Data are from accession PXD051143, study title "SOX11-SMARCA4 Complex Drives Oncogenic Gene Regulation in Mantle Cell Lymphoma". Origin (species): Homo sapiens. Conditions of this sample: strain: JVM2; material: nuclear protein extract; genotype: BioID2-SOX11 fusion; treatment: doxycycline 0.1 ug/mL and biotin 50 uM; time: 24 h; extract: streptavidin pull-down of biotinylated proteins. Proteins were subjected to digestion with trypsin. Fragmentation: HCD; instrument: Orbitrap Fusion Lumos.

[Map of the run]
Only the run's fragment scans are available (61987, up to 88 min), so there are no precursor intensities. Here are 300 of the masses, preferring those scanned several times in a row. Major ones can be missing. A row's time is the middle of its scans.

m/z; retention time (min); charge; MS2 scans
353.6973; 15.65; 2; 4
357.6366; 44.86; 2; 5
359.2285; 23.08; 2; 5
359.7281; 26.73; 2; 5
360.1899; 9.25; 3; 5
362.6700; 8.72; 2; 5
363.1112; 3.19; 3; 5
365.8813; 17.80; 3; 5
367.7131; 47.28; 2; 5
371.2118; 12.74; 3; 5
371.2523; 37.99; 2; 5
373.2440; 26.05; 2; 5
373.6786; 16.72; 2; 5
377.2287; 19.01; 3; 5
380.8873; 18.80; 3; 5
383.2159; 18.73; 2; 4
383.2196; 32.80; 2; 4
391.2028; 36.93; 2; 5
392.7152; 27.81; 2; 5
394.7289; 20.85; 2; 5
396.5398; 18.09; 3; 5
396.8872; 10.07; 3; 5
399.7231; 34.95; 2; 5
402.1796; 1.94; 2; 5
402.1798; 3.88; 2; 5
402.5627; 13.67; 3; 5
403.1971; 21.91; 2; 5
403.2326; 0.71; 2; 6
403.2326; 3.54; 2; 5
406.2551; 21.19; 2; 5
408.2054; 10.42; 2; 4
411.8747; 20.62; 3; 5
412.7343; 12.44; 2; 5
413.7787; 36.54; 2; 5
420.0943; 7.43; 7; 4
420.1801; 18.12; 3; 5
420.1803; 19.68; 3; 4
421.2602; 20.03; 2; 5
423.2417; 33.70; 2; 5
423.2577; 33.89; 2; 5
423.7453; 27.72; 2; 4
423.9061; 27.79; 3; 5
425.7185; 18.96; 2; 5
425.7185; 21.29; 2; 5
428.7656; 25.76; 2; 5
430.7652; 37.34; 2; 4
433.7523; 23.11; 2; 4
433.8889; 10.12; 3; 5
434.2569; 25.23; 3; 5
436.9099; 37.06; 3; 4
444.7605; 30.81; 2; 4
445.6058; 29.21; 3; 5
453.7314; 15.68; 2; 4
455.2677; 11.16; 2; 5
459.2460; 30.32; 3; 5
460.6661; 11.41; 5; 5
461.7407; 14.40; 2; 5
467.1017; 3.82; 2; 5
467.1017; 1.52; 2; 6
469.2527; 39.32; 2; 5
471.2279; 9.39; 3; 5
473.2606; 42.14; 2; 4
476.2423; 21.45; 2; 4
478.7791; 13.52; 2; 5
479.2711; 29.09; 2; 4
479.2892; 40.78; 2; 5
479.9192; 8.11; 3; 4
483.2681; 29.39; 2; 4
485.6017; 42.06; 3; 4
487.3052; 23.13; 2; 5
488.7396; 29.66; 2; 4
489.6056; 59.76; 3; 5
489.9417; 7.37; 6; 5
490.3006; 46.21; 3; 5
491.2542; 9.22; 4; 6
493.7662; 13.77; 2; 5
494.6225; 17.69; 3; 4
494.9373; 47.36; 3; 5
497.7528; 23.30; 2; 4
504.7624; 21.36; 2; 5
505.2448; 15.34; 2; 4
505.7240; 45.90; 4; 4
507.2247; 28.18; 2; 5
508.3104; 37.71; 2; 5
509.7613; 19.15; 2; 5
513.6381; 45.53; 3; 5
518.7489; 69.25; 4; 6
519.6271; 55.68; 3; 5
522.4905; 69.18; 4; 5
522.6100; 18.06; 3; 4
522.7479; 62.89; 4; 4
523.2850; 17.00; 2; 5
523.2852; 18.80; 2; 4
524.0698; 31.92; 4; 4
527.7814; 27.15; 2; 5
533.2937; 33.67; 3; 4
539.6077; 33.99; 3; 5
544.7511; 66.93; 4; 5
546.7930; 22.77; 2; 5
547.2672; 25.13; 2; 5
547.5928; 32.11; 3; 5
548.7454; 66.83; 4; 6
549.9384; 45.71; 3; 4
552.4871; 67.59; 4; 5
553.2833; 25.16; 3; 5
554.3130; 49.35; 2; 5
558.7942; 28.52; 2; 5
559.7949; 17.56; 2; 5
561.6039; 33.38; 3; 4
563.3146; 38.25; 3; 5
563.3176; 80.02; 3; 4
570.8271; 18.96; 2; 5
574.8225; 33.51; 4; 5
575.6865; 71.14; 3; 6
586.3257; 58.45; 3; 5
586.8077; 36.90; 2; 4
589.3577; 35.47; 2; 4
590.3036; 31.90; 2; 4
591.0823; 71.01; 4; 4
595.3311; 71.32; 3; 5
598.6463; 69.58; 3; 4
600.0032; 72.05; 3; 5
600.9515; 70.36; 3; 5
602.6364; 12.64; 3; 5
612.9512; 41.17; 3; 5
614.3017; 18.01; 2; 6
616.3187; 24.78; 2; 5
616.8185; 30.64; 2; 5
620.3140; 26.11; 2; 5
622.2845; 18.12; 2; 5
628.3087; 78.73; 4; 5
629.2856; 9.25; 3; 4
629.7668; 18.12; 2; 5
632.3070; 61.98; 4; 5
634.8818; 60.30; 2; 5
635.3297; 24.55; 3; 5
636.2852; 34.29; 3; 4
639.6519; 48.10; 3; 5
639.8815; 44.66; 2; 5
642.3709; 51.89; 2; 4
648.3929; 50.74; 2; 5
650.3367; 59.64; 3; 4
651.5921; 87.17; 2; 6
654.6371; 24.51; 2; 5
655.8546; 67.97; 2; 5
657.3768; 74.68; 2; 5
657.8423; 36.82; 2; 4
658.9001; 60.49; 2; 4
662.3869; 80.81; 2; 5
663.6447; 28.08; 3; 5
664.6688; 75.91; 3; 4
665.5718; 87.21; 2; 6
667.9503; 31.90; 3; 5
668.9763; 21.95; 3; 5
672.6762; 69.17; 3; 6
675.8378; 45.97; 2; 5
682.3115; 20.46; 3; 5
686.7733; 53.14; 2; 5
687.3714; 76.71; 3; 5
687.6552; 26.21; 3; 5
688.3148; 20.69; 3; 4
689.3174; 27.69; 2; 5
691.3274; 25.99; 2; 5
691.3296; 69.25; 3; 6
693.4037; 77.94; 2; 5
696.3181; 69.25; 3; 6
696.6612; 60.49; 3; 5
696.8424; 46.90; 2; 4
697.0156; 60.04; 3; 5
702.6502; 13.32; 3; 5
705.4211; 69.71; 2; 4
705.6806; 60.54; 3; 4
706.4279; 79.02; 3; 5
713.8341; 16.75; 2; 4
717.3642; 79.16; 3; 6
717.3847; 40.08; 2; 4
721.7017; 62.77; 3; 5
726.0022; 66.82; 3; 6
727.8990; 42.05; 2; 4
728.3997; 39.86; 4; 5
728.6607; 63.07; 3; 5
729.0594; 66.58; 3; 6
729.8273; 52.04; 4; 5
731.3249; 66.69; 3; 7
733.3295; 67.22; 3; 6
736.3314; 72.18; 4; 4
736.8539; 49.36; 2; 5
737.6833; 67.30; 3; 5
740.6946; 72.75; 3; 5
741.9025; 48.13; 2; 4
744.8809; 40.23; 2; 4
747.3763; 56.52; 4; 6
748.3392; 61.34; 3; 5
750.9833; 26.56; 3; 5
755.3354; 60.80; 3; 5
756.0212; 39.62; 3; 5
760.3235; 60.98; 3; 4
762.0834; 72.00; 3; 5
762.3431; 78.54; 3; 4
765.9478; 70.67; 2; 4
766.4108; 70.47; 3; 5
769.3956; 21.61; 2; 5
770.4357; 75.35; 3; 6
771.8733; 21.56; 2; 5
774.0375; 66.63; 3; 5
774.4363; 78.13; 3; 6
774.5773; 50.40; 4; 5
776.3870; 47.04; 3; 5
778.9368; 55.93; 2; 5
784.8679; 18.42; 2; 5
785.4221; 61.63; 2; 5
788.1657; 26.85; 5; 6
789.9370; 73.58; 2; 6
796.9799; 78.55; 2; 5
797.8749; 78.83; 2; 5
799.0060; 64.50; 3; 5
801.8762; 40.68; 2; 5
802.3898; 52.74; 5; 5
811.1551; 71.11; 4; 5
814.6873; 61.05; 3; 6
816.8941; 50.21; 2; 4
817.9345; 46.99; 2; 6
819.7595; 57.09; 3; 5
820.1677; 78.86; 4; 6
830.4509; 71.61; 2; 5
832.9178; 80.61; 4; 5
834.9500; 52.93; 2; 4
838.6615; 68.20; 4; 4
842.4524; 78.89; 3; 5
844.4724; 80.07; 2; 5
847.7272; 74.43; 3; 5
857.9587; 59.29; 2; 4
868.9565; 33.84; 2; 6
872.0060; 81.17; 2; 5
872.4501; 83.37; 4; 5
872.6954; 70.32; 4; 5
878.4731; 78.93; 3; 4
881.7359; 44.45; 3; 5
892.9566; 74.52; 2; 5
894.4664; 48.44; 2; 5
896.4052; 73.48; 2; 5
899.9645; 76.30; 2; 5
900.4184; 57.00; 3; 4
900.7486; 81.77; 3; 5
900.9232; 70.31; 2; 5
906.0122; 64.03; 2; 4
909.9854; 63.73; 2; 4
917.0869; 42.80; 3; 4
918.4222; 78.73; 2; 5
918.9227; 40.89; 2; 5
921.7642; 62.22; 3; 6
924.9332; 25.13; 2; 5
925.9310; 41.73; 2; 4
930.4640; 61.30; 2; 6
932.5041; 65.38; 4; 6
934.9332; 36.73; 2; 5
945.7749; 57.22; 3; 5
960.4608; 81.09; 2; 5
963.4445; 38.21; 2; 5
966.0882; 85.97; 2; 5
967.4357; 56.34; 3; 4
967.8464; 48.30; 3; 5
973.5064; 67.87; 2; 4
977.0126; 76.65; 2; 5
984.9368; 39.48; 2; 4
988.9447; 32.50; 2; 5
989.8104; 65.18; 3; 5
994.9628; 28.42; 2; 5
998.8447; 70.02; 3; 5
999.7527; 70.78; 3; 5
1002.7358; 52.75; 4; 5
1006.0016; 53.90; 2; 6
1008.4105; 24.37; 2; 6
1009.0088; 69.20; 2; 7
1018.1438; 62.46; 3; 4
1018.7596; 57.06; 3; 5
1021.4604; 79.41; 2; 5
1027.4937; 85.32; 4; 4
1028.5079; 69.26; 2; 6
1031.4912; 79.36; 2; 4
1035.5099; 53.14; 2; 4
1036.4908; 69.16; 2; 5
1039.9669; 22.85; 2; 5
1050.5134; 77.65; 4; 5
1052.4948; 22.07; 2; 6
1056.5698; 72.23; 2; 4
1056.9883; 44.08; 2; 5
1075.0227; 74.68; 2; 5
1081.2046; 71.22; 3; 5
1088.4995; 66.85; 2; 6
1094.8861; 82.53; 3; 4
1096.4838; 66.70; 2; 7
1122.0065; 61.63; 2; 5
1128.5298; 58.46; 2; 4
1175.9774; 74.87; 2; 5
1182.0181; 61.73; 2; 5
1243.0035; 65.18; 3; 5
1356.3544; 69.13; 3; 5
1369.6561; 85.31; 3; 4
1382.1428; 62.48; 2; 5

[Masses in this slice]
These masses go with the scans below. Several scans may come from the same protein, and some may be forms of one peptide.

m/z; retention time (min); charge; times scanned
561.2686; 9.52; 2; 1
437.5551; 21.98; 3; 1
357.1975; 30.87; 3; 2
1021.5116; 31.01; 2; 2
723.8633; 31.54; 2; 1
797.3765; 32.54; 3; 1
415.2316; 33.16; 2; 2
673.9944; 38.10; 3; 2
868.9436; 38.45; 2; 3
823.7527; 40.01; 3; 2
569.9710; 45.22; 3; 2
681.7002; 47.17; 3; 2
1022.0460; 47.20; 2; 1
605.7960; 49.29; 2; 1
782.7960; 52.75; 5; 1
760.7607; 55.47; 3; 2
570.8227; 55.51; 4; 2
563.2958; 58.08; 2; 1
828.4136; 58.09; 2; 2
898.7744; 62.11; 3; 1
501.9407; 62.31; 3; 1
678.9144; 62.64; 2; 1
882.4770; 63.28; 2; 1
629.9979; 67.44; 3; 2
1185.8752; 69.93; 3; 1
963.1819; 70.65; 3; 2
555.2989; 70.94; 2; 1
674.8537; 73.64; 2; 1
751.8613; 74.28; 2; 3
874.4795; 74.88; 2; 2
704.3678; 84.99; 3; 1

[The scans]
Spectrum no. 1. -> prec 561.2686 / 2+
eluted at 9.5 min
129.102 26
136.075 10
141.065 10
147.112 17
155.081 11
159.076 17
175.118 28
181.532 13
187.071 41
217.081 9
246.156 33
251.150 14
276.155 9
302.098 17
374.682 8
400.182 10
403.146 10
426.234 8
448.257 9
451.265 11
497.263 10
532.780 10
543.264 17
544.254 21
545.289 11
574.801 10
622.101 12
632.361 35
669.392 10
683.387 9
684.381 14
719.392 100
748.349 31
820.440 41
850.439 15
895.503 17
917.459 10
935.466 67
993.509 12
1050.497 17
Peptide matches:
* ADDTSAATIEK - 0.99
Annotated peaks: {"y7": 719.392, "y9": 935.466, "b2": 187.071, "y8": 820.440, "y6": 632.361, "y1-H2O": 129.102, "y10": 1050.497, "a2": 159.076, "y1": 147.112, "b3": 302.098, "y9-H2O": 917.459, "b4": 403.146, "y2": 276.155, "internal DT": 217.081}

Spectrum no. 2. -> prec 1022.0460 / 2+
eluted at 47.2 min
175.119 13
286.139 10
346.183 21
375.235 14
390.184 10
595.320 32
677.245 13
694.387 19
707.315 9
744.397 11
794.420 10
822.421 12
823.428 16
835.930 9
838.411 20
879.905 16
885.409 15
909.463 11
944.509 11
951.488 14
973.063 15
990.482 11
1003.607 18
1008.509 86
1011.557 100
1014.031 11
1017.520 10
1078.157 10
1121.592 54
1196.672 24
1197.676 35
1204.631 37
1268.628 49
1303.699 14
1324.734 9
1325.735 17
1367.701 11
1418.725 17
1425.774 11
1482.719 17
Peptide matches:
* LLFDETQGKPAVAVIDNGR - 0.90
Annotated peaks: {"y10": 1011.557, "y12": 1196.672, "y3": 346.183, "y1": 175.119, "y14": 1425.774, "y7": 744.397, "y13": 1324.734}
Probable co-eluting peptide: VADEM[Oxidation]DVM[Oxidation]LGQEVGYSIR (2+), giving b3 286.139, y3 375.235, y5 595.320, b6 677.245, y6 694.387, y7 823.428, y8 951.488, y9 1008.509, y10 1121.592, y11 1268.628, y12 1367.701, y13 1482.719

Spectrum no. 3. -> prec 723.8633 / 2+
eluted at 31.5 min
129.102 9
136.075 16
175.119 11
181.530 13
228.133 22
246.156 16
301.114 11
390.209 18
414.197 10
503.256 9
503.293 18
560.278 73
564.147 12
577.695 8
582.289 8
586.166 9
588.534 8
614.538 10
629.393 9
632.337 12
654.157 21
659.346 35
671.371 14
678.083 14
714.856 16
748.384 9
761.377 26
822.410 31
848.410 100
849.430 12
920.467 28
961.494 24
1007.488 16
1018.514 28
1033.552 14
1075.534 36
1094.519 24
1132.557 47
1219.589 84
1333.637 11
Peptide matches:
* LNSGGGLSEELGSAR - 0.99
Annotated peaks: {"y8": 848.410, "y13": 1219.589, "y12": 1132.557, "y11": 1075.534, "y10": 1018.514, "y7": 761.377, "y9": 961.494, "b2": 228.133, "y5": 503.293, "y4": 390.209, "prec-H2O++": 714.856, "y2": 246.156, "y6": 632.337, "y1": 175.119, "y14": 1333.637, "b7-NH3": 582.289}

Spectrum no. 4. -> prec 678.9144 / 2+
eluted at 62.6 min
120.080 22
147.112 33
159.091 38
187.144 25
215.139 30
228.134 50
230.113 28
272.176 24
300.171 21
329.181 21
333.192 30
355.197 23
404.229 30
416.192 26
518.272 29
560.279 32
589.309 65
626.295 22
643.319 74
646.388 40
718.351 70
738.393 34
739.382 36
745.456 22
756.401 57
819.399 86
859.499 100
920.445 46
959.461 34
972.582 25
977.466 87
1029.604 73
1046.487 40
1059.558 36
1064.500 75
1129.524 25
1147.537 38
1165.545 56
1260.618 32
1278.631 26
Peptide matches:
* LTLGINVTSIAVR - 0.99
Annotated peaks: {"y8": 859.499, "y10": 1029.604, "y6": 646.388, "b2": 215.139, "y9": 972.582, "a2": 187.144, "y7": 745.456}
Probable co-eluting peptide: INTQWLLTSGTTEANAWK (3+), giving y1 147.112, b2 228.134, b3 329.181, y2 333.192, y3 404.229, y4 518.272, y5 589.309, b5 643.319, y6 718.351, b6 756.401, y7 819.399, y8 920.445, y9 977.466, y10 1064.500, y11 1165.545, y12 1278.631

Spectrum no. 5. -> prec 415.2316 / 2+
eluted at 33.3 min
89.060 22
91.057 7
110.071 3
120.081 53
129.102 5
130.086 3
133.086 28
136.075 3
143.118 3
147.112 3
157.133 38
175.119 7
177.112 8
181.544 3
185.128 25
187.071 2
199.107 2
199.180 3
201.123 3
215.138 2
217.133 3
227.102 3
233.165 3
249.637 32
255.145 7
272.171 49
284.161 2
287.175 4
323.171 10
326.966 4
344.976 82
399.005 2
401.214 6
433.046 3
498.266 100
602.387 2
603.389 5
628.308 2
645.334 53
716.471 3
Peptide matches:
* ALFPEPR - 0.99
Annotated peaks: {"y4": 498.266, "immonium F": 120.081, "y5": 645.334, "y2": 272.171, "a2": 157.133, "y4++": 249.637, "b2": 185.128, "y5++": 323.171, "y2-NH3": 255.145, "y1": 175.119, "y3": 401.214, "internal PE": 227.102, "y5-NH3": 628.308, "internal PE-CO": 199.107}

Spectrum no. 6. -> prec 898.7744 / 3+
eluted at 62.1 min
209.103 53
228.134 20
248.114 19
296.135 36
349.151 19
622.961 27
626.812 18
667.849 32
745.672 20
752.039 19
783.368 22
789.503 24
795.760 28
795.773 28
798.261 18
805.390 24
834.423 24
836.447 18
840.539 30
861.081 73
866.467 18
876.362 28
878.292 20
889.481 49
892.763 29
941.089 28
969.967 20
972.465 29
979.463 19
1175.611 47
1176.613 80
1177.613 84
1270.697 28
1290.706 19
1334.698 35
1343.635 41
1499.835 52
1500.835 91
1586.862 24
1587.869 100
Peptide matches: none found

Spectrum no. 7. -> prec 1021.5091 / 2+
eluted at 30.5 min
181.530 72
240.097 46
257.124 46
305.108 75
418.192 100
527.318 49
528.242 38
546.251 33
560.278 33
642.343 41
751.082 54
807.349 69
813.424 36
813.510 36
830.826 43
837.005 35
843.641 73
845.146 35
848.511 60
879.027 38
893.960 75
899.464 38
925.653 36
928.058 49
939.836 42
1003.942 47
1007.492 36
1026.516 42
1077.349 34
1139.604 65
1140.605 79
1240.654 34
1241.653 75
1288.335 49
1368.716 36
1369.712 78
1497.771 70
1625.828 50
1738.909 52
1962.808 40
Peptide matches:
* GKVEIDQQQLTQQQLN[Deamidated]GN - 0.85
* GKVEIDQQQLTQQQLNGN[Deamidated] - 0.15
The fragments leave the site open.
Annotated peaks under the best match: {"y4": 418.192, "b10 M+1": 1140.605, "y3": 305.108, "b10": 1139.604, "b5": 527.318, "b9": 1026.516, "b6": 642.343, "b12": 1368.716, "b11": 1240.654, "y5": 546.251}

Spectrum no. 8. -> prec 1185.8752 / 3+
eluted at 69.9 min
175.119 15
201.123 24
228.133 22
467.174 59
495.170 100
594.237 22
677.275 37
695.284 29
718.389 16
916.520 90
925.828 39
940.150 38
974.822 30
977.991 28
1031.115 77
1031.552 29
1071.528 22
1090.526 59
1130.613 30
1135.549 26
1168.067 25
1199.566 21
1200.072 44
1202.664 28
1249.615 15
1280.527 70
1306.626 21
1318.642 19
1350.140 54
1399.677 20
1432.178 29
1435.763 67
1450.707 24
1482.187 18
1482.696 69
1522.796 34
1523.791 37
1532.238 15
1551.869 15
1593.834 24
Peptide matches:
* C[Pyro-carbamidomethyl]FGFVTYSNVEEADAAM[Oxidation]AASPHAVDGNTVELKR - 0.35
* another sequence or form - 0.65
Annotated peaks: {"b4": 495.170, "y8": 916.520, "y13": 1435.763, "a4": 467.174, "y23++ M+1": 1200.072, "b6-H2O": 677.275, "y14 M+1": 1523.791, "y14": 1522.796, "y10": 1130.613, "b6": 695.284, "y9": 1031.552, "y15": 1593.834, "b5": 594.237, "y23++": 1199.566, "y13++": 718.389, "y1": 175.119}

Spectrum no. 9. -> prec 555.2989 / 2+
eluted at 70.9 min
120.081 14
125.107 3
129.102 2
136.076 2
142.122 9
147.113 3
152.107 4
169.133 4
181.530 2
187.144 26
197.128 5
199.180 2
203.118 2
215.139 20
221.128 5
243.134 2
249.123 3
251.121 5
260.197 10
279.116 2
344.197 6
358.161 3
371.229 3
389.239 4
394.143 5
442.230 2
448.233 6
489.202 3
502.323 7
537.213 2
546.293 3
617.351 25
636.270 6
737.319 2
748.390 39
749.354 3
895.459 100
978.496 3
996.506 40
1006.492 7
Peptide matches:
* LTFMDLELK - 0.99
Annotated peaks: {"y7": 895.459, "y8": 996.506, "y6": 748.390, "a2": 187.144, "y5": 617.351, "b2": 215.139, "immonium F": 120.081, "y2": 260.197, "y4": 502.323, "y7++": 448.233, "b3-H2O": 344.197, "internal TF-CO": 221.128, "internal FM-CO": 251.121, "b2-H2O": 197.128, "internal FMD": 394.143, "y3": 389.239, "prec-H2O++": 546.293, "y1": 147.113, "y8-H2O": 978.496, "internal MDLE": 489.202, "y3-H2O": 371.229, "internal DLE": 358.161, "internal TF": 249.123, "y1-H2O": 129.102, "internal FM": 279.116, "internal LE": 243.134}

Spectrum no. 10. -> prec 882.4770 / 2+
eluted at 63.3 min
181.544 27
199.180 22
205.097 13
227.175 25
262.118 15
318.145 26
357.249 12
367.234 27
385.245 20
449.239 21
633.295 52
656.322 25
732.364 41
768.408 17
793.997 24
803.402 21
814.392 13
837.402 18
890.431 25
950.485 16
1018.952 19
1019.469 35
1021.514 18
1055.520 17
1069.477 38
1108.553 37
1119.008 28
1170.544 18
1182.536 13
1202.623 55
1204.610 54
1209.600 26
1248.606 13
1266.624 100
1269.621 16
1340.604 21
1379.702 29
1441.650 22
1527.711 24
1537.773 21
Peptide matches:
* LLSAIGTSAIM[Oxidation]DSDLLK - 0.99
Annotated peaks: {"y12": 1266.624, "y12-CH4SO": 1202.623, "y10": 1108.553, "y13": 1379.702, "b4-H2O": 367.234, "y11": 1209.600, "b2": 227.175, "a2": 199.180, "y15": 1537.773, "b4": 385.245, "y7": 837.402, "y9": 1021.514, "y8": 950.485, "y12-H2O": 1248.606, "a4": 357.249}

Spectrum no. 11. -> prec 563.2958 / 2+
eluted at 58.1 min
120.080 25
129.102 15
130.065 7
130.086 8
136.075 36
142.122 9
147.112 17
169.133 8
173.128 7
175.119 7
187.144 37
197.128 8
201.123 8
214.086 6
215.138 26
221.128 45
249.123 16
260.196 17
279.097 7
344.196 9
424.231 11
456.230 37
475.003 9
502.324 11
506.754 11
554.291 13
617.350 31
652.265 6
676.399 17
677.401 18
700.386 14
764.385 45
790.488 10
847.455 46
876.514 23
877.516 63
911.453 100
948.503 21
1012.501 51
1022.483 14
Compared with scan 9, the neutral mass is about 15.99 Da heavier. Recurring here: scan 9's b2, y1, y2, y4 and y5. Moved by the same mass, divided by the ion's charge: that scan's y6 to 764.385, y7 to 911.453, y7++ to 456.230, y8 to 1012.501.
Peptide matches:
* LTFM[Oxidation]DLELK - 0.99
Annotated peaks: {"y7": 911.453, "y8": 1012.501, "y7-CH4SO": 847.455, "internal TF-CO": 221.128, "y6": 764.385, "y7++": 456.230, "a2": 187.144, "y5": 617.350, "b2": 215.138, "immonium F": 120.080, "y8-CH4SO": 948.503, "y1": 147.112, "y2": 260.196, "internal TF": 249.123, "y1-H2O": 129.102, "y6-CH4SO": 700.386, "prec-H2O++": 554.291, "y8++": 506.754, "y4": 502.324, "y7-CH4SO++": 424.231, "b3-H2O": 344.196, "y1-NH3": 130.086, "b2-H2O": 197.128}

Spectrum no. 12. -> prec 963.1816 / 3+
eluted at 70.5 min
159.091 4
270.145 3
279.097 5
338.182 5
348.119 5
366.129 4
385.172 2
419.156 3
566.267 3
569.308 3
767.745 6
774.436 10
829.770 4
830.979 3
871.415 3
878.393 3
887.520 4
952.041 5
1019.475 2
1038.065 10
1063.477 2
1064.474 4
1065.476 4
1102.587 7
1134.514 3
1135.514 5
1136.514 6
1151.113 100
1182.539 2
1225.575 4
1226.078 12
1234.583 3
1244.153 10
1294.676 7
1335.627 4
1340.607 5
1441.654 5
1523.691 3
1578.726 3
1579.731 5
Peptide matches:
* LSVTWPEGDELLPNEVRPAGTPIGALR - 0.90
Annotated peaks: {"y22++": 1151.113, "y20++": 1038.065, "y15++": 774.436, "y23++": 1244.153, "y24++": 1294.676, "y21++": 1102.587, "y18++": 952.041, "immonium W": 159.091, "y17++": 887.520, "y16++": 830.979, "b5-H2O": 569.308}

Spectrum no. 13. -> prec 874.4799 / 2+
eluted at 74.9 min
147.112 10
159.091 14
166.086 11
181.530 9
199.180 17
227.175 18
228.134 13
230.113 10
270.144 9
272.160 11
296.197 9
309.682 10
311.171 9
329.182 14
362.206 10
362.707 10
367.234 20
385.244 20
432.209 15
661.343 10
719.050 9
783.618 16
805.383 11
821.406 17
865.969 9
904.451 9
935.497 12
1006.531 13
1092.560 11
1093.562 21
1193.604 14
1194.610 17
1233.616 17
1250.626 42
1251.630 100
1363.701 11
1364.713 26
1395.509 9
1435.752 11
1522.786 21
Relative to scan 10, this peptide measures about 15.99 Da lighter. The peaks in common include scan 10's b2 and b4. Moved by the same mass: that scan's y7 to 821.406, y10 to 1092.560, y11 to 1193.604, y12 to 1250.626, y13 to 1363.701.
Peptide matches:
* LLSAIGTSAIMDSDLLK - 0.90
Annotated peaks: {"y12": 1250.626, "b4": 385.244, "b4-H2O": 367.234, "b2": 227.175, "y11 M+1": 1194.610, "a2": 199.180, "y7": 821.406, "y11": 1193.604, "internal SAIG": 329.182, "y13": 1363.701, "y10": 1092.560, "internal LSA": 272.160, "y1": 147.112, "prec-NH3++": 865.969, "b3-H2O": 296.197}

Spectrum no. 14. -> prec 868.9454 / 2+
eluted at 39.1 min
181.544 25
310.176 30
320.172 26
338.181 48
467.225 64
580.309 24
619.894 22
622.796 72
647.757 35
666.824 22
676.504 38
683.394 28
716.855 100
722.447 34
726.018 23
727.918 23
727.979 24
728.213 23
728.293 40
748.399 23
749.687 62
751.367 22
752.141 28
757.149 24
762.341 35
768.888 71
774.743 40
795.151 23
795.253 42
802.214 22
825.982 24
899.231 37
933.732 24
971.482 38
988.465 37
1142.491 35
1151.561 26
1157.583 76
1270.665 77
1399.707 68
Peptide matches:
* SIHELSVEQQLYYK - 0.99
Annotated peaks: {"y10": 1270.665, "y9": 1157.583, "y12++": 768.888, "y11": 1399.707, "b4": 467.225, "b3": 338.181, "y7": 971.482, "y2": 310.176, "b3-H2O": 320.172, "b10": 1151.561, "b5": 580.309, "b7-H2O": 748.399}

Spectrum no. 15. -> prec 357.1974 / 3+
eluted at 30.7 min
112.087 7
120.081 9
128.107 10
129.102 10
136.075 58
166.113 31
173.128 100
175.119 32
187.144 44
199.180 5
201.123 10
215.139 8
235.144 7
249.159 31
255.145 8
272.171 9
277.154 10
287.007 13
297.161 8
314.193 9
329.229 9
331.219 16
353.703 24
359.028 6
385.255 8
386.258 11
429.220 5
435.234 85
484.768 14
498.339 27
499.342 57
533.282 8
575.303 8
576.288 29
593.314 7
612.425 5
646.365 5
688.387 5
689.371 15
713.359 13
Peptide matches:
* TVYLFDRR - 0.99
Annotated peaks: {"a2": 173.128, "y6++": 435.234, "immonium Y": 136.075, "y1": 175.119, "y2++": 166.113, "internal YL-CO": 249.159, "y4-NH3": 576.288, "y5++": 353.703, "y2": 331.219, "y5-NH3": 689.371, "y7++": 484.768, "b2": 201.123, "internal YL": 277.154, "y2-NH3": 314.193, "immonium F": 120.081, "y4-H2O": 575.303, "y4++": 297.161, "y4": 593.314, "immonium R-NH3": 112.087, "y3-NH3": 429.220, "y5-H2O": 688.387}

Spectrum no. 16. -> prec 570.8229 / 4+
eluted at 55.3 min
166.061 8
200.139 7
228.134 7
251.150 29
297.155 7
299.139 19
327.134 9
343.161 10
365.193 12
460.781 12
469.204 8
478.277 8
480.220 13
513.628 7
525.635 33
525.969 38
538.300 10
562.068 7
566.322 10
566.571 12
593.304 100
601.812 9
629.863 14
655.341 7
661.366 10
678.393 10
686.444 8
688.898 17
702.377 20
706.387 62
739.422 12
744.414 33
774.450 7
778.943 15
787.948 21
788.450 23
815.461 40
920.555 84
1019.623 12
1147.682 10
Peptide matches:
* IHNIDIPTTQQVPHIEALLK - 0.99
Annotated peaks: {"b5": 593.304, "y8": 920.555, "b6": 706.387, "y14+++ M+1": 525.969, "y14+++": 525.635, "b2": 251.150, "y14++ M+1": 788.450, "y14++": 787.948, "y12++": 688.898, "y14-H2O++": 778.943, "y11-NH3++": 629.863, "internal HNID": 480.220, "b3": 365.193, "y13++": 739.422, "y9": 1019.623, "y8++": 460.781, "prec-NH3++++": 566.571, "prec-H2O++++": 566.322, "y10": 1147.682, "internal NID": 343.161, "a6": 678.393, "internal PHIEAL": 661.366, "b4": 478.277, "y6": 686.444, "b5++": 297.155, "internal NI-CO": 200.139, "internal NI": 228.134, "internal PTTQQV": 655.341}

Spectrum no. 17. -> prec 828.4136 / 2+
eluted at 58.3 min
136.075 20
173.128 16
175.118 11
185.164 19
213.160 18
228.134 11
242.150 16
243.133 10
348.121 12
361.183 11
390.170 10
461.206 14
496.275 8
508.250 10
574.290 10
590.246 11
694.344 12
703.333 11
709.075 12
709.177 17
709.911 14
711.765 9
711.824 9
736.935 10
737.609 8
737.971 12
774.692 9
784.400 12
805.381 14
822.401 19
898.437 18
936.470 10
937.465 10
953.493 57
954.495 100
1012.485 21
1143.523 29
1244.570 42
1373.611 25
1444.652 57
Peptide matches:
* LM[Oxidation]EALEPPLEEQQI - 0.90
Annotated peaks: {"y8": 953.493, "y2-H2O": 242.150, "b4": 461.206, "b6": 703.333, "b3": 390.170, "b5": 574.290, "y2-NH3": 243.133, "y8-NH3": 936.470}

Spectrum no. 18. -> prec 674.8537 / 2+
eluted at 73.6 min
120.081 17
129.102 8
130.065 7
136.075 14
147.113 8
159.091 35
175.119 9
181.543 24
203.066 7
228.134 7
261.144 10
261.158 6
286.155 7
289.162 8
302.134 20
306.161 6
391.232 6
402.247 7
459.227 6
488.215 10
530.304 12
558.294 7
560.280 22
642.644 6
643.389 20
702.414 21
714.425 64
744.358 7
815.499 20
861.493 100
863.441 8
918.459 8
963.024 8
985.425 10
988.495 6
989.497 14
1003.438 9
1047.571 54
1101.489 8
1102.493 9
Peptide matches:
* SDVWFALQLNR - 0.99
Annotated peaks: {"y7": 861.493, "y6": 714.425, "y8": 1047.571, "immonium W": 159.091, "y5": 643.389, "b3": 302.134, "immonium F": 120.081, "y4": 530.304, "b4": 488.215, "y1": 175.119, "y2": 289.162, "b2": 203.066, "y3": 402.247, "internal VW": 286.155, "internal LN": 228.134}

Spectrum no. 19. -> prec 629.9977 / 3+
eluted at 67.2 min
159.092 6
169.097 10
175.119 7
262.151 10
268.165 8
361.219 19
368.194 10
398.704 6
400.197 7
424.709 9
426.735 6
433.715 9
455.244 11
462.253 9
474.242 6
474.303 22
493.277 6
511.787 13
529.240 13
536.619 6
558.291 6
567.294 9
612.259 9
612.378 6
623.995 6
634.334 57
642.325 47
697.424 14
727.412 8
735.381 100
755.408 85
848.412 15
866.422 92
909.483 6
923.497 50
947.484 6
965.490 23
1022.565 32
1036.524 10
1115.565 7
Peptide matches:
* YVHELIPAVMTC[Carbamidomethyl]IVSR - 0.99
Annotated peaks: {"y6": 735.381, "y7": 866.422, "b6": 755.408, "y5": 634.334, "b8": 923.497, "b5": 642.325, "b9": 1022.565, "y8": 965.490, "y4": 474.303, "y3": 361.219, "y7-H2O": 848.412, "b4": 529.240, "b9++": 511.787, "internal PA": 169.097, "y6++": 368.194, "y2": 262.151, "y9": 1036.524, "y10++": 567.294, "b8++": 462.253, "y7-H2O++": 424.709, "y7++": 433.715, "internal PAV": 268.165, "a6": 727.412, "y1": 175.119, "y10-H2O": 1115.565, "b3": 400.197, "y8-H2O++": 474.242, "b7++": 426.735, "y10-H2O++": 558.291, "internal HELI": 493.277, "prec-H2O+++": 623.995, "y8-H2O": 947.484}

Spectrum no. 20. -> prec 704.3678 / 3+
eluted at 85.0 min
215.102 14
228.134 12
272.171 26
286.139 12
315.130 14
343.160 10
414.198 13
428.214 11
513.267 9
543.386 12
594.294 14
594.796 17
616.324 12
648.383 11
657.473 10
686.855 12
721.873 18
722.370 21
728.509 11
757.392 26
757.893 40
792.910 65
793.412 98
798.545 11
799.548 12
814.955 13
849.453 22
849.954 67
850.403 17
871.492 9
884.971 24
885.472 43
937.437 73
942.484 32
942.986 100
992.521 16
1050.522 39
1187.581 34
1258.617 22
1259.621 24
Peptide matches:
* GAVDALAAALAHISGASSFEPR - 0.99
Annotated peaks: {"y16++ M+1": 793.412, "y9": 937.437, "y16++": 792.910, "y18++ M+1": 885.472, "y15++ M+1": 757.893, "y10": 1050.522, "y11": 1187.581, "y19++": 942.484, "y15++": 757.392, "y2": 272.171, "y12 M+1": 1259.621, "y18++": 884.971, "y12": 1258.617, "y17++": 849.453, "y14++ M+1": 722.370, "y14++": 721.873, "y8": 850.403, "y11++ M+1": 594.796, "y11++": 594.294, "internal VD": 215.102, "b5": 414.198, "b3": 228.134, "internal AVD": 286.139, "b4": 343.160}

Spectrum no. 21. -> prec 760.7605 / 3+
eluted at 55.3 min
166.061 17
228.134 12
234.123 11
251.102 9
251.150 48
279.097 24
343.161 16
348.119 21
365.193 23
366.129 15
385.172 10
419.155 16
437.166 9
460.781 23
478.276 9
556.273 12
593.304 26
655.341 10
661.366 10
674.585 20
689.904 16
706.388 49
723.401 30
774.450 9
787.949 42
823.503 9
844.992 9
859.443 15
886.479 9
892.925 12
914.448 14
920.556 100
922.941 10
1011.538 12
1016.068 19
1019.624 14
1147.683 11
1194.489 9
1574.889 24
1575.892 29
The same neutral mass as scan 16, in a different charge state and at about the same time. Recurring here: scan 16's b4, b5, b6, y8, y8++, y9, y10 and y14++.
Peptide matches:
* IHNIDIPTTQQVPHIEALLK - 0.90
Annotated peaks: {"y8": 920.556, "b6": 706.388, "b2": 251.150, "y14++": 787.949, "y14 M+1": 1575.892, "b5": 593.304, "y14": 1574.889, "b3": 365.193, "y8++": 460.781, "internal NID": 343.161, "y9": 1019.624, "internal NI": 228.134, "internal PTTQQ": 556.273, "y10": 1147.683, "internal PHIEAL": 661.366, "internal PTTQQV": 655.341, "b8-H2O": 886.479, "y7": 823.503, "b4": 478.276}

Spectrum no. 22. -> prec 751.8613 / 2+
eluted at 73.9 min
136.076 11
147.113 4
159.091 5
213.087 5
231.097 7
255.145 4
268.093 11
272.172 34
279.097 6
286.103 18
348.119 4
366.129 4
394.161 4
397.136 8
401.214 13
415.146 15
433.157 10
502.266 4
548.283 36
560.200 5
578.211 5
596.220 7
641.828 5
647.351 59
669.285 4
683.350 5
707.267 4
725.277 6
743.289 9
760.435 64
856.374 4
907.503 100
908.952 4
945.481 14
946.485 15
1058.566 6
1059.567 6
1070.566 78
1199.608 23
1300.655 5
Peptide matches:
* DSTEYFIVFEPR - 0.99
Annotated peaks: {"y7": 907.503, "y8": 1070.566, "y6": 760.435, "y5": 647.351, "y4": 548.283, "y2": 272.172, "y9": 1199.608, "b3-H2O": 286.103, "b4-H2O": 415.146, "y3": 401.214, "immonium Y": 136.076, "b4": 433.157, "b6": 743.289, "b5": 596.220, "internal TE": 231.097, "b6-H2O": 725.277, "y10-H2O++": 641.828, "y10": 1300.655, "b5-H2O": 578.211, "internal TE-H2O": 213.087, "internal TEY": 394.161, "y2-NH3": 255.145, "b7": 856.374}

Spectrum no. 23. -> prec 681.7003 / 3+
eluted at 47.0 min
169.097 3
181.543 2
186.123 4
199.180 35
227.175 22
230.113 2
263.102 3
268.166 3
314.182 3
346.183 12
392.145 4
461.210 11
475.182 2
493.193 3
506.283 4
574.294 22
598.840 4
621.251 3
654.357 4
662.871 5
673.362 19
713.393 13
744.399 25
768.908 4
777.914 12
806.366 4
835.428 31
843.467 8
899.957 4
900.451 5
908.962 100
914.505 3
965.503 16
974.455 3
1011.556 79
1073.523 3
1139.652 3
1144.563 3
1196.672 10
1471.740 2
The same neutral mass as scan 2, at another charge and at about the same time. The peaks in common include that scan's y3, y7, y10 and y12.
Peptide matches:
* LLFDETQGKPAVAVIDNGR - 0.99
Annotated peaks: {"y17++": 908.962, "y10": 1011.556, "a2": 199.180, "y16++": 835.428, "y7": 744.399, "y5": 574.294, "b2": 227.175, "y6": 673.362, "y18++": 965.503, "y14++": 713.393, "y15++": 777.914, "y3": 346.183, "y4": 461.210, "y12": 1196.672, "y8": 843.467, "y17-NH3++": 900.451, "y13++": 662.871, "y10++": 506.283, "y15-H2O++": 768.908, "y12++": 598.840, "y17-H2O++": 899.957, "internal GK": 186.123, "internal FDE": 392.145, "y13-NH3++": 654.357, "y11": 1139.652, "internal FDET": 493.193, "internal FD": 263.102, "y9": 914.505, "internal PAV": 268.166, "internal QGK": 314.182, "internal PA": 169.097, "internal TQ": 230.113}

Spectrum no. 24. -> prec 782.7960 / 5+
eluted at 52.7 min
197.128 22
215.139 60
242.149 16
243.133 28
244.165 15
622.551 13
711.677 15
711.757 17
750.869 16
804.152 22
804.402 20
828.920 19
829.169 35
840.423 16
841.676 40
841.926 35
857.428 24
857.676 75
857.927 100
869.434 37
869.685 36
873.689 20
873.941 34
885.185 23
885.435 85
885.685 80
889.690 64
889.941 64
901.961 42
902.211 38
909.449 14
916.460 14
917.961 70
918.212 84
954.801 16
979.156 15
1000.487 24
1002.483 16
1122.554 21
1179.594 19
Peptide matches:
* EIIQDVTLHDLDVANARPQGGQDILSM[Dioxidation]M[Oxidation]GQLMKPK - 0.15
* EIIQDVTLHDLDVANARPQGGQDILSM[Dioxidation]MGQLM[Oxidation]KPK - 0.10
* EIIQDVTLHDLDVANARPQGGQDILSMM[Dioxidation]GQLM[Oxidation]KPK - 0.10
* another sequence or form - 0.65
The fragments leave the site open.
Annotated peaks under the best match: {"a2": 215.139, "b2": 243.133, "y32^5": 711.757, "y2": 244.165}

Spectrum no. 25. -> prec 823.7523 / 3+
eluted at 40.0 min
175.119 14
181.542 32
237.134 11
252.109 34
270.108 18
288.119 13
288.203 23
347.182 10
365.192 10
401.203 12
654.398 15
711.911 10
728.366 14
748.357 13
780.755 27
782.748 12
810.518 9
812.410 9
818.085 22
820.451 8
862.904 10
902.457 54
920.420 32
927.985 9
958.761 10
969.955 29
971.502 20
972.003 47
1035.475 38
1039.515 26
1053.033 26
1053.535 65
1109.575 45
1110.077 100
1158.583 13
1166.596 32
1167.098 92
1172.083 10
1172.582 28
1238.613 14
Peptide matches:
* HNLYSSESEDRNAGVILAPLQR - 0.90
Annotated peaks: {"y20++ M+1": 1110.077, "y20++": 1109.575, "b2": 252.109, "y21++": 1166.596, "y19++": 1053.033, "prec-NH3+++": 818.085, "y18++": 971.502, "y12++": 654.398, "y1": 175.119, "b3-H2O": 347.182, "y13++": 711.911, "b3": 365.192, "y7": 810.518, "y17++": 927.985}

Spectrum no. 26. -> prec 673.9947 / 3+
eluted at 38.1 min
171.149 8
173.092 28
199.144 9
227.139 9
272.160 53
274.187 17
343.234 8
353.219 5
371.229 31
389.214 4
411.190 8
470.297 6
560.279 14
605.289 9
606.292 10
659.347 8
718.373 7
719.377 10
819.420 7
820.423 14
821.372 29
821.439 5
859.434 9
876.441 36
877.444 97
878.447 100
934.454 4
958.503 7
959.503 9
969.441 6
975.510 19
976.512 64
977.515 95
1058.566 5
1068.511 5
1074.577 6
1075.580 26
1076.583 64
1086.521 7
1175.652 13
Peptide matches:
* IGYSHENVSVIPNC[Carbamidomethyl]QFR - 0.60
* another sequence or form - 0.40
Annotated peaks: {"y6": 821.372, "y6++": 411.190, "b10": 1086.521, "b9-H2O": 969.441, "b10-H2O": 1068.511, "y7": 934.454}
Probable co-eluting peptide: TAVVVGTITDDVR (2+), giving b2 173.092, b3 272.160, y2 274.187, b4 371.229, y3 389.214, b5 470.297, y5 605.289, y6 718.373, y7 819.420, y8 876.441, y9 975.510, y10 1074.577

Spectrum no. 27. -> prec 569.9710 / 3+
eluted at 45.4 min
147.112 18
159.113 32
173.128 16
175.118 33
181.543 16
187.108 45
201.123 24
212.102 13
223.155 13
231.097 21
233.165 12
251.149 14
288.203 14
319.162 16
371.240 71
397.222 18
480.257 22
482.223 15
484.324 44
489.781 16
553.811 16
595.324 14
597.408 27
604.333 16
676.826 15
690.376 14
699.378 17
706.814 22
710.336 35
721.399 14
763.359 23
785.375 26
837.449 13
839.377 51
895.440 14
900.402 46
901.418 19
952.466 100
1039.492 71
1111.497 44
Peptide matches:
* FINHLC[Carbamidomethyl]DPNIIPVR - 0.90
Annotated peaks: {"y3": 371.240, "b7": 900.402, "b9": 1111.497, "y4": 484.324, "y1": 175.118, "y5": 597.408, "b6": 785.375, "a2": 233.165}

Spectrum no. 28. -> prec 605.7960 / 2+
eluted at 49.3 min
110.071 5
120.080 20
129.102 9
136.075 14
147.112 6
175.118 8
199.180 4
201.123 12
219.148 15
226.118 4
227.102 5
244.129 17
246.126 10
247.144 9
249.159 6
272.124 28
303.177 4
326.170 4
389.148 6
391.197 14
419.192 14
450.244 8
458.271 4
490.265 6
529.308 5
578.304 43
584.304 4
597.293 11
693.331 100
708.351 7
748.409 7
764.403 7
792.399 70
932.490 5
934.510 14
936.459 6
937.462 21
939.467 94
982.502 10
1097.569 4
Peptide matches:
* N[Deamidated]GVFVDGAFQR - 0.98
Annotated peaks: {"y6": 693.331, "y8": 939.467, "y7": 792.399, "y5": 578.304, "b3": 272.124, "immonium F": 120.080, "a3": 244.129, "internal VF-CO": 219.148, "b4": 419.192, "a4": 391.197, "internal VF": 247.144, "y1": 175.118, "y3": 450.244, "y2": 303.177}

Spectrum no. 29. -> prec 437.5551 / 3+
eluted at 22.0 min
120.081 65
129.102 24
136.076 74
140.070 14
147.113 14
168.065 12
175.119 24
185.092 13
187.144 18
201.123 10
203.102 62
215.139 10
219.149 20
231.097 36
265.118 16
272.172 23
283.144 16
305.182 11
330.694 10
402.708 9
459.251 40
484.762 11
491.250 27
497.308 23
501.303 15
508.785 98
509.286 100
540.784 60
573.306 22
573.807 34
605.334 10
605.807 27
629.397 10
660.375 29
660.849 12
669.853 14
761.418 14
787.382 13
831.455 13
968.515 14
Peptide matches:
* TEVLM[Oxidation]ENFRR - 0.90
Annotated peaks: {"y8-CH4SO++ M+1": 509.286, "y8-CH4SO++": 508.785, "immonium F": 120.081, "a2": 203.102, "y8++": 540.784, "y7-CH4SO++": 459.251, "b2": 231.097, "y7++": 491.250, "y1": 175.119}

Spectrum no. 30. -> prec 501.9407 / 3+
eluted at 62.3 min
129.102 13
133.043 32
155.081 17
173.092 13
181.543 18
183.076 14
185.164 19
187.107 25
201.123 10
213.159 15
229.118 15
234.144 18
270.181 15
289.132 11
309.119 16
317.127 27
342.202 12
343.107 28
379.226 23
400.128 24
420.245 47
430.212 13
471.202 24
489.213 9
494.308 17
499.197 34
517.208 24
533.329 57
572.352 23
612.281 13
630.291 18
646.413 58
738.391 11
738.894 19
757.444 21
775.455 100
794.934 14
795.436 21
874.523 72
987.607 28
Peptide matches:
* EAC[Carbamidomethyl]GVIVELIK[Carboxymethyl]SK - 0.75
* another sequence or form - 0.25
Annotated peaks: {"y6": 775.455, "y7": 874.523, "y5": 646.413, "y4": 533.329, "y3": 420.245, "b5-H2O": 499.197, "immonium C(cam)": 133.043, "y8": 987.607, "b3-H2O": 343.107, "internal C[Carbamidomethyl]GV": 317.127, "b4-H2O": 400.128, "b5": 517.208, "y10++": 572.352, "y6-H2O++": 379.226, "y6-H2O": 757.444, "internal VI-CO": 185.164, "b6": 630.291, "y2": 234.144, "y8++": 494.308, "internal VE": 229.118, "internal GVI": 270.181, "internal VI": 213.159, "b2-H2O": 183.076, "b6-H2O": 612.281, "y1-H2O": 129.102, "a2": 173.092, "internal C[Carbamidomethyl]GVI": 430.212, "internal IVE": 342.202, "internal VE-CO": 201.123, "a5": 489.213}

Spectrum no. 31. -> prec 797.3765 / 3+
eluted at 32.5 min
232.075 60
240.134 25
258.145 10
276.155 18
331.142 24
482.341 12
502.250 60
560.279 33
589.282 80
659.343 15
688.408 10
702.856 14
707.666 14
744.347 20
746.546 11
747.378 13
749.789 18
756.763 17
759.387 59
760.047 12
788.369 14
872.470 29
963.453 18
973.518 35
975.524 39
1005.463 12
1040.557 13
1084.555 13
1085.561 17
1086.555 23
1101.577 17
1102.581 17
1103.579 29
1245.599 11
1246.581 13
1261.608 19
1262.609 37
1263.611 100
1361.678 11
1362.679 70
Peptide matches:
* SDYAGFRAC[Carbamidomethyl]VC[Carbamidomethyl]QTLGISPEEK via the M+2 peak - 0.90
Annotated peaks: {"y11 M+2": 1263.611, "y5": 589.282, "y4": 502.250, "y7": 759.387, "y11 M+1": 1262.609, "y9": 973.518, "y8": 872.470, "y10 M+2": 1103.579, "internal AC[Carbamidomethyl]V": 331.142, "y10-NH3 M+2": 1086.555, "y11": 1261.608, "y2": 276.155, "y10 M+1": 1102.581, "y10": 1101.577, "y10-NH3 M+1": 1085.561, "y10-NH3": 1084.555, "y2-H2O": 258.145}

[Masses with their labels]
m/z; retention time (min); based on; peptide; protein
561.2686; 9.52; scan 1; ADDTSAATIEK; WBP11
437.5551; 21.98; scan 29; TEVLM[Oxidation]ENFRR; RUVBL1
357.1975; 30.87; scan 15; TVYLFDRR; SMCHD1
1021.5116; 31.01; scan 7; GKVEIDQQQLTQQQLN[Deamidated]GN (site uncertain); PHF6
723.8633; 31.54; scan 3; LNSGGGLSEELGSAR; EHMT2
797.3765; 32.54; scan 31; SDYAGFRAC[Carbamidomethyl]VC[Carbamidomethyl]QTLGISPEEK via the M+2 peak; SMCHD1
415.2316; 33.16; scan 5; ALFPEPR; CHAMP1
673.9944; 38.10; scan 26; IGYSHENVSVIPNC[Carbamidomethyl]QFR (uncertain); ACTR6, if the peptide is right
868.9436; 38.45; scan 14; SIHELSVEQQLYYK; TAF6
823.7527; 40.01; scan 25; HNLYSSESEDRNAGVILAPLQR; NMNAT1
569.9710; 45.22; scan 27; FINHLC[Carbamidomethyl]DPNIIPVR; EHMT2
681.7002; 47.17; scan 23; LLFDETQGKPAVAVIDNGR; SMCHD1
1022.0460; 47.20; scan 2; LLFDETQGKPAVAVIDNGR; SMCHD1
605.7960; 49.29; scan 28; N[Deamidated]GVFVDGAFQR; FOXK1
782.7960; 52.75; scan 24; EIIQDVTLHDLDVANARPQGGQDILSM[Dioxidation]M[Oxidation]GQLMKPK (only a guess); RUVBL1, if the peptide is right
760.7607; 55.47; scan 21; IHNIDIPTTQQVPHIEALLK; SMCHD1
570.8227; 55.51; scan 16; IHNIDIPTTQQVPHIEALLK; SMCHD1
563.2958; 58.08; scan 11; LTFM[Oxidation]DLELK; SMCHD1
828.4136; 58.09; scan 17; LM[Oxidation]EALEPPLEEQQI; CHAMP1
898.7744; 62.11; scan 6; not assigned; -
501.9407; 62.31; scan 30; EAC[Carbamidomethyl]GVIVELIK[Carboxymethyl]SK (uncertain); RUVBL1, if the peptide is right
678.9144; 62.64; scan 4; LTLGINVTSIAVR; MSL2
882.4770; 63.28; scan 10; LLSAIGTSAIM[Oxidation]DSDLLK; SETD1A
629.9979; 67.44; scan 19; YVHELIPAVMTC[Carbamidomethyl]IVSR; TAF6
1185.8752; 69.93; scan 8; C[Pyro-carbamidomethyl]FGFVTYSNVEEADAAM[Oxidation]AASPHAVDGNTVELKR (only a guess); HNRNPA0, if the peptide is right
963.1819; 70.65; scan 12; LSVTWPEGDELLPNEVRPAGTPIGALR; SMCHD1
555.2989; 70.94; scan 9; LTFMDLELK; SMCHD1
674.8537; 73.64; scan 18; SDVWFALQLNR; EHMT2
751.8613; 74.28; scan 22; DSTEYFIVFEPR; SMCHD1
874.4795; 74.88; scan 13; LLSAIGTSAIMDSDLLK; SETD1A
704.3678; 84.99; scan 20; GAVDALAAALAHISGASSFEPR; DDX50

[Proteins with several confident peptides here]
- Scans 2, 9, 11, 12, 15, 16, 21, 22, 23 and 31: 7 peptides of Structural maintenance of chromosomes flexible hinge domain-containing protein 1 (SMCHD1, A6NHR9). These scans cover residues 27-34, 51-71, 169-187, 526-534, 693-719, 1585-1596 and 1674-1693 of its 2005 residues.
- Scans 3, 18 and 27: 3 peptides of Histone-lysine N-methyltransferase EHMT2 (EHMT2, Q96KQ7). These scans cover residues 230-244, 895-905 and 1110-1123 of its 1210 residues.
- Scans 5 and 17: 2 peptides of Chromosome alignment-maintaining phosphoprotein 1 (CHAMP1, Q96JM3). These scans cover residues 549-555 and 799-812 of its 812 residues.
- Scans 14 and 19: 2 peptides of Transcription initiation factor TFIID subunit 6 (TAF6, P49848). These scans cover residues 212-225 and 300-315 of its 677 residues.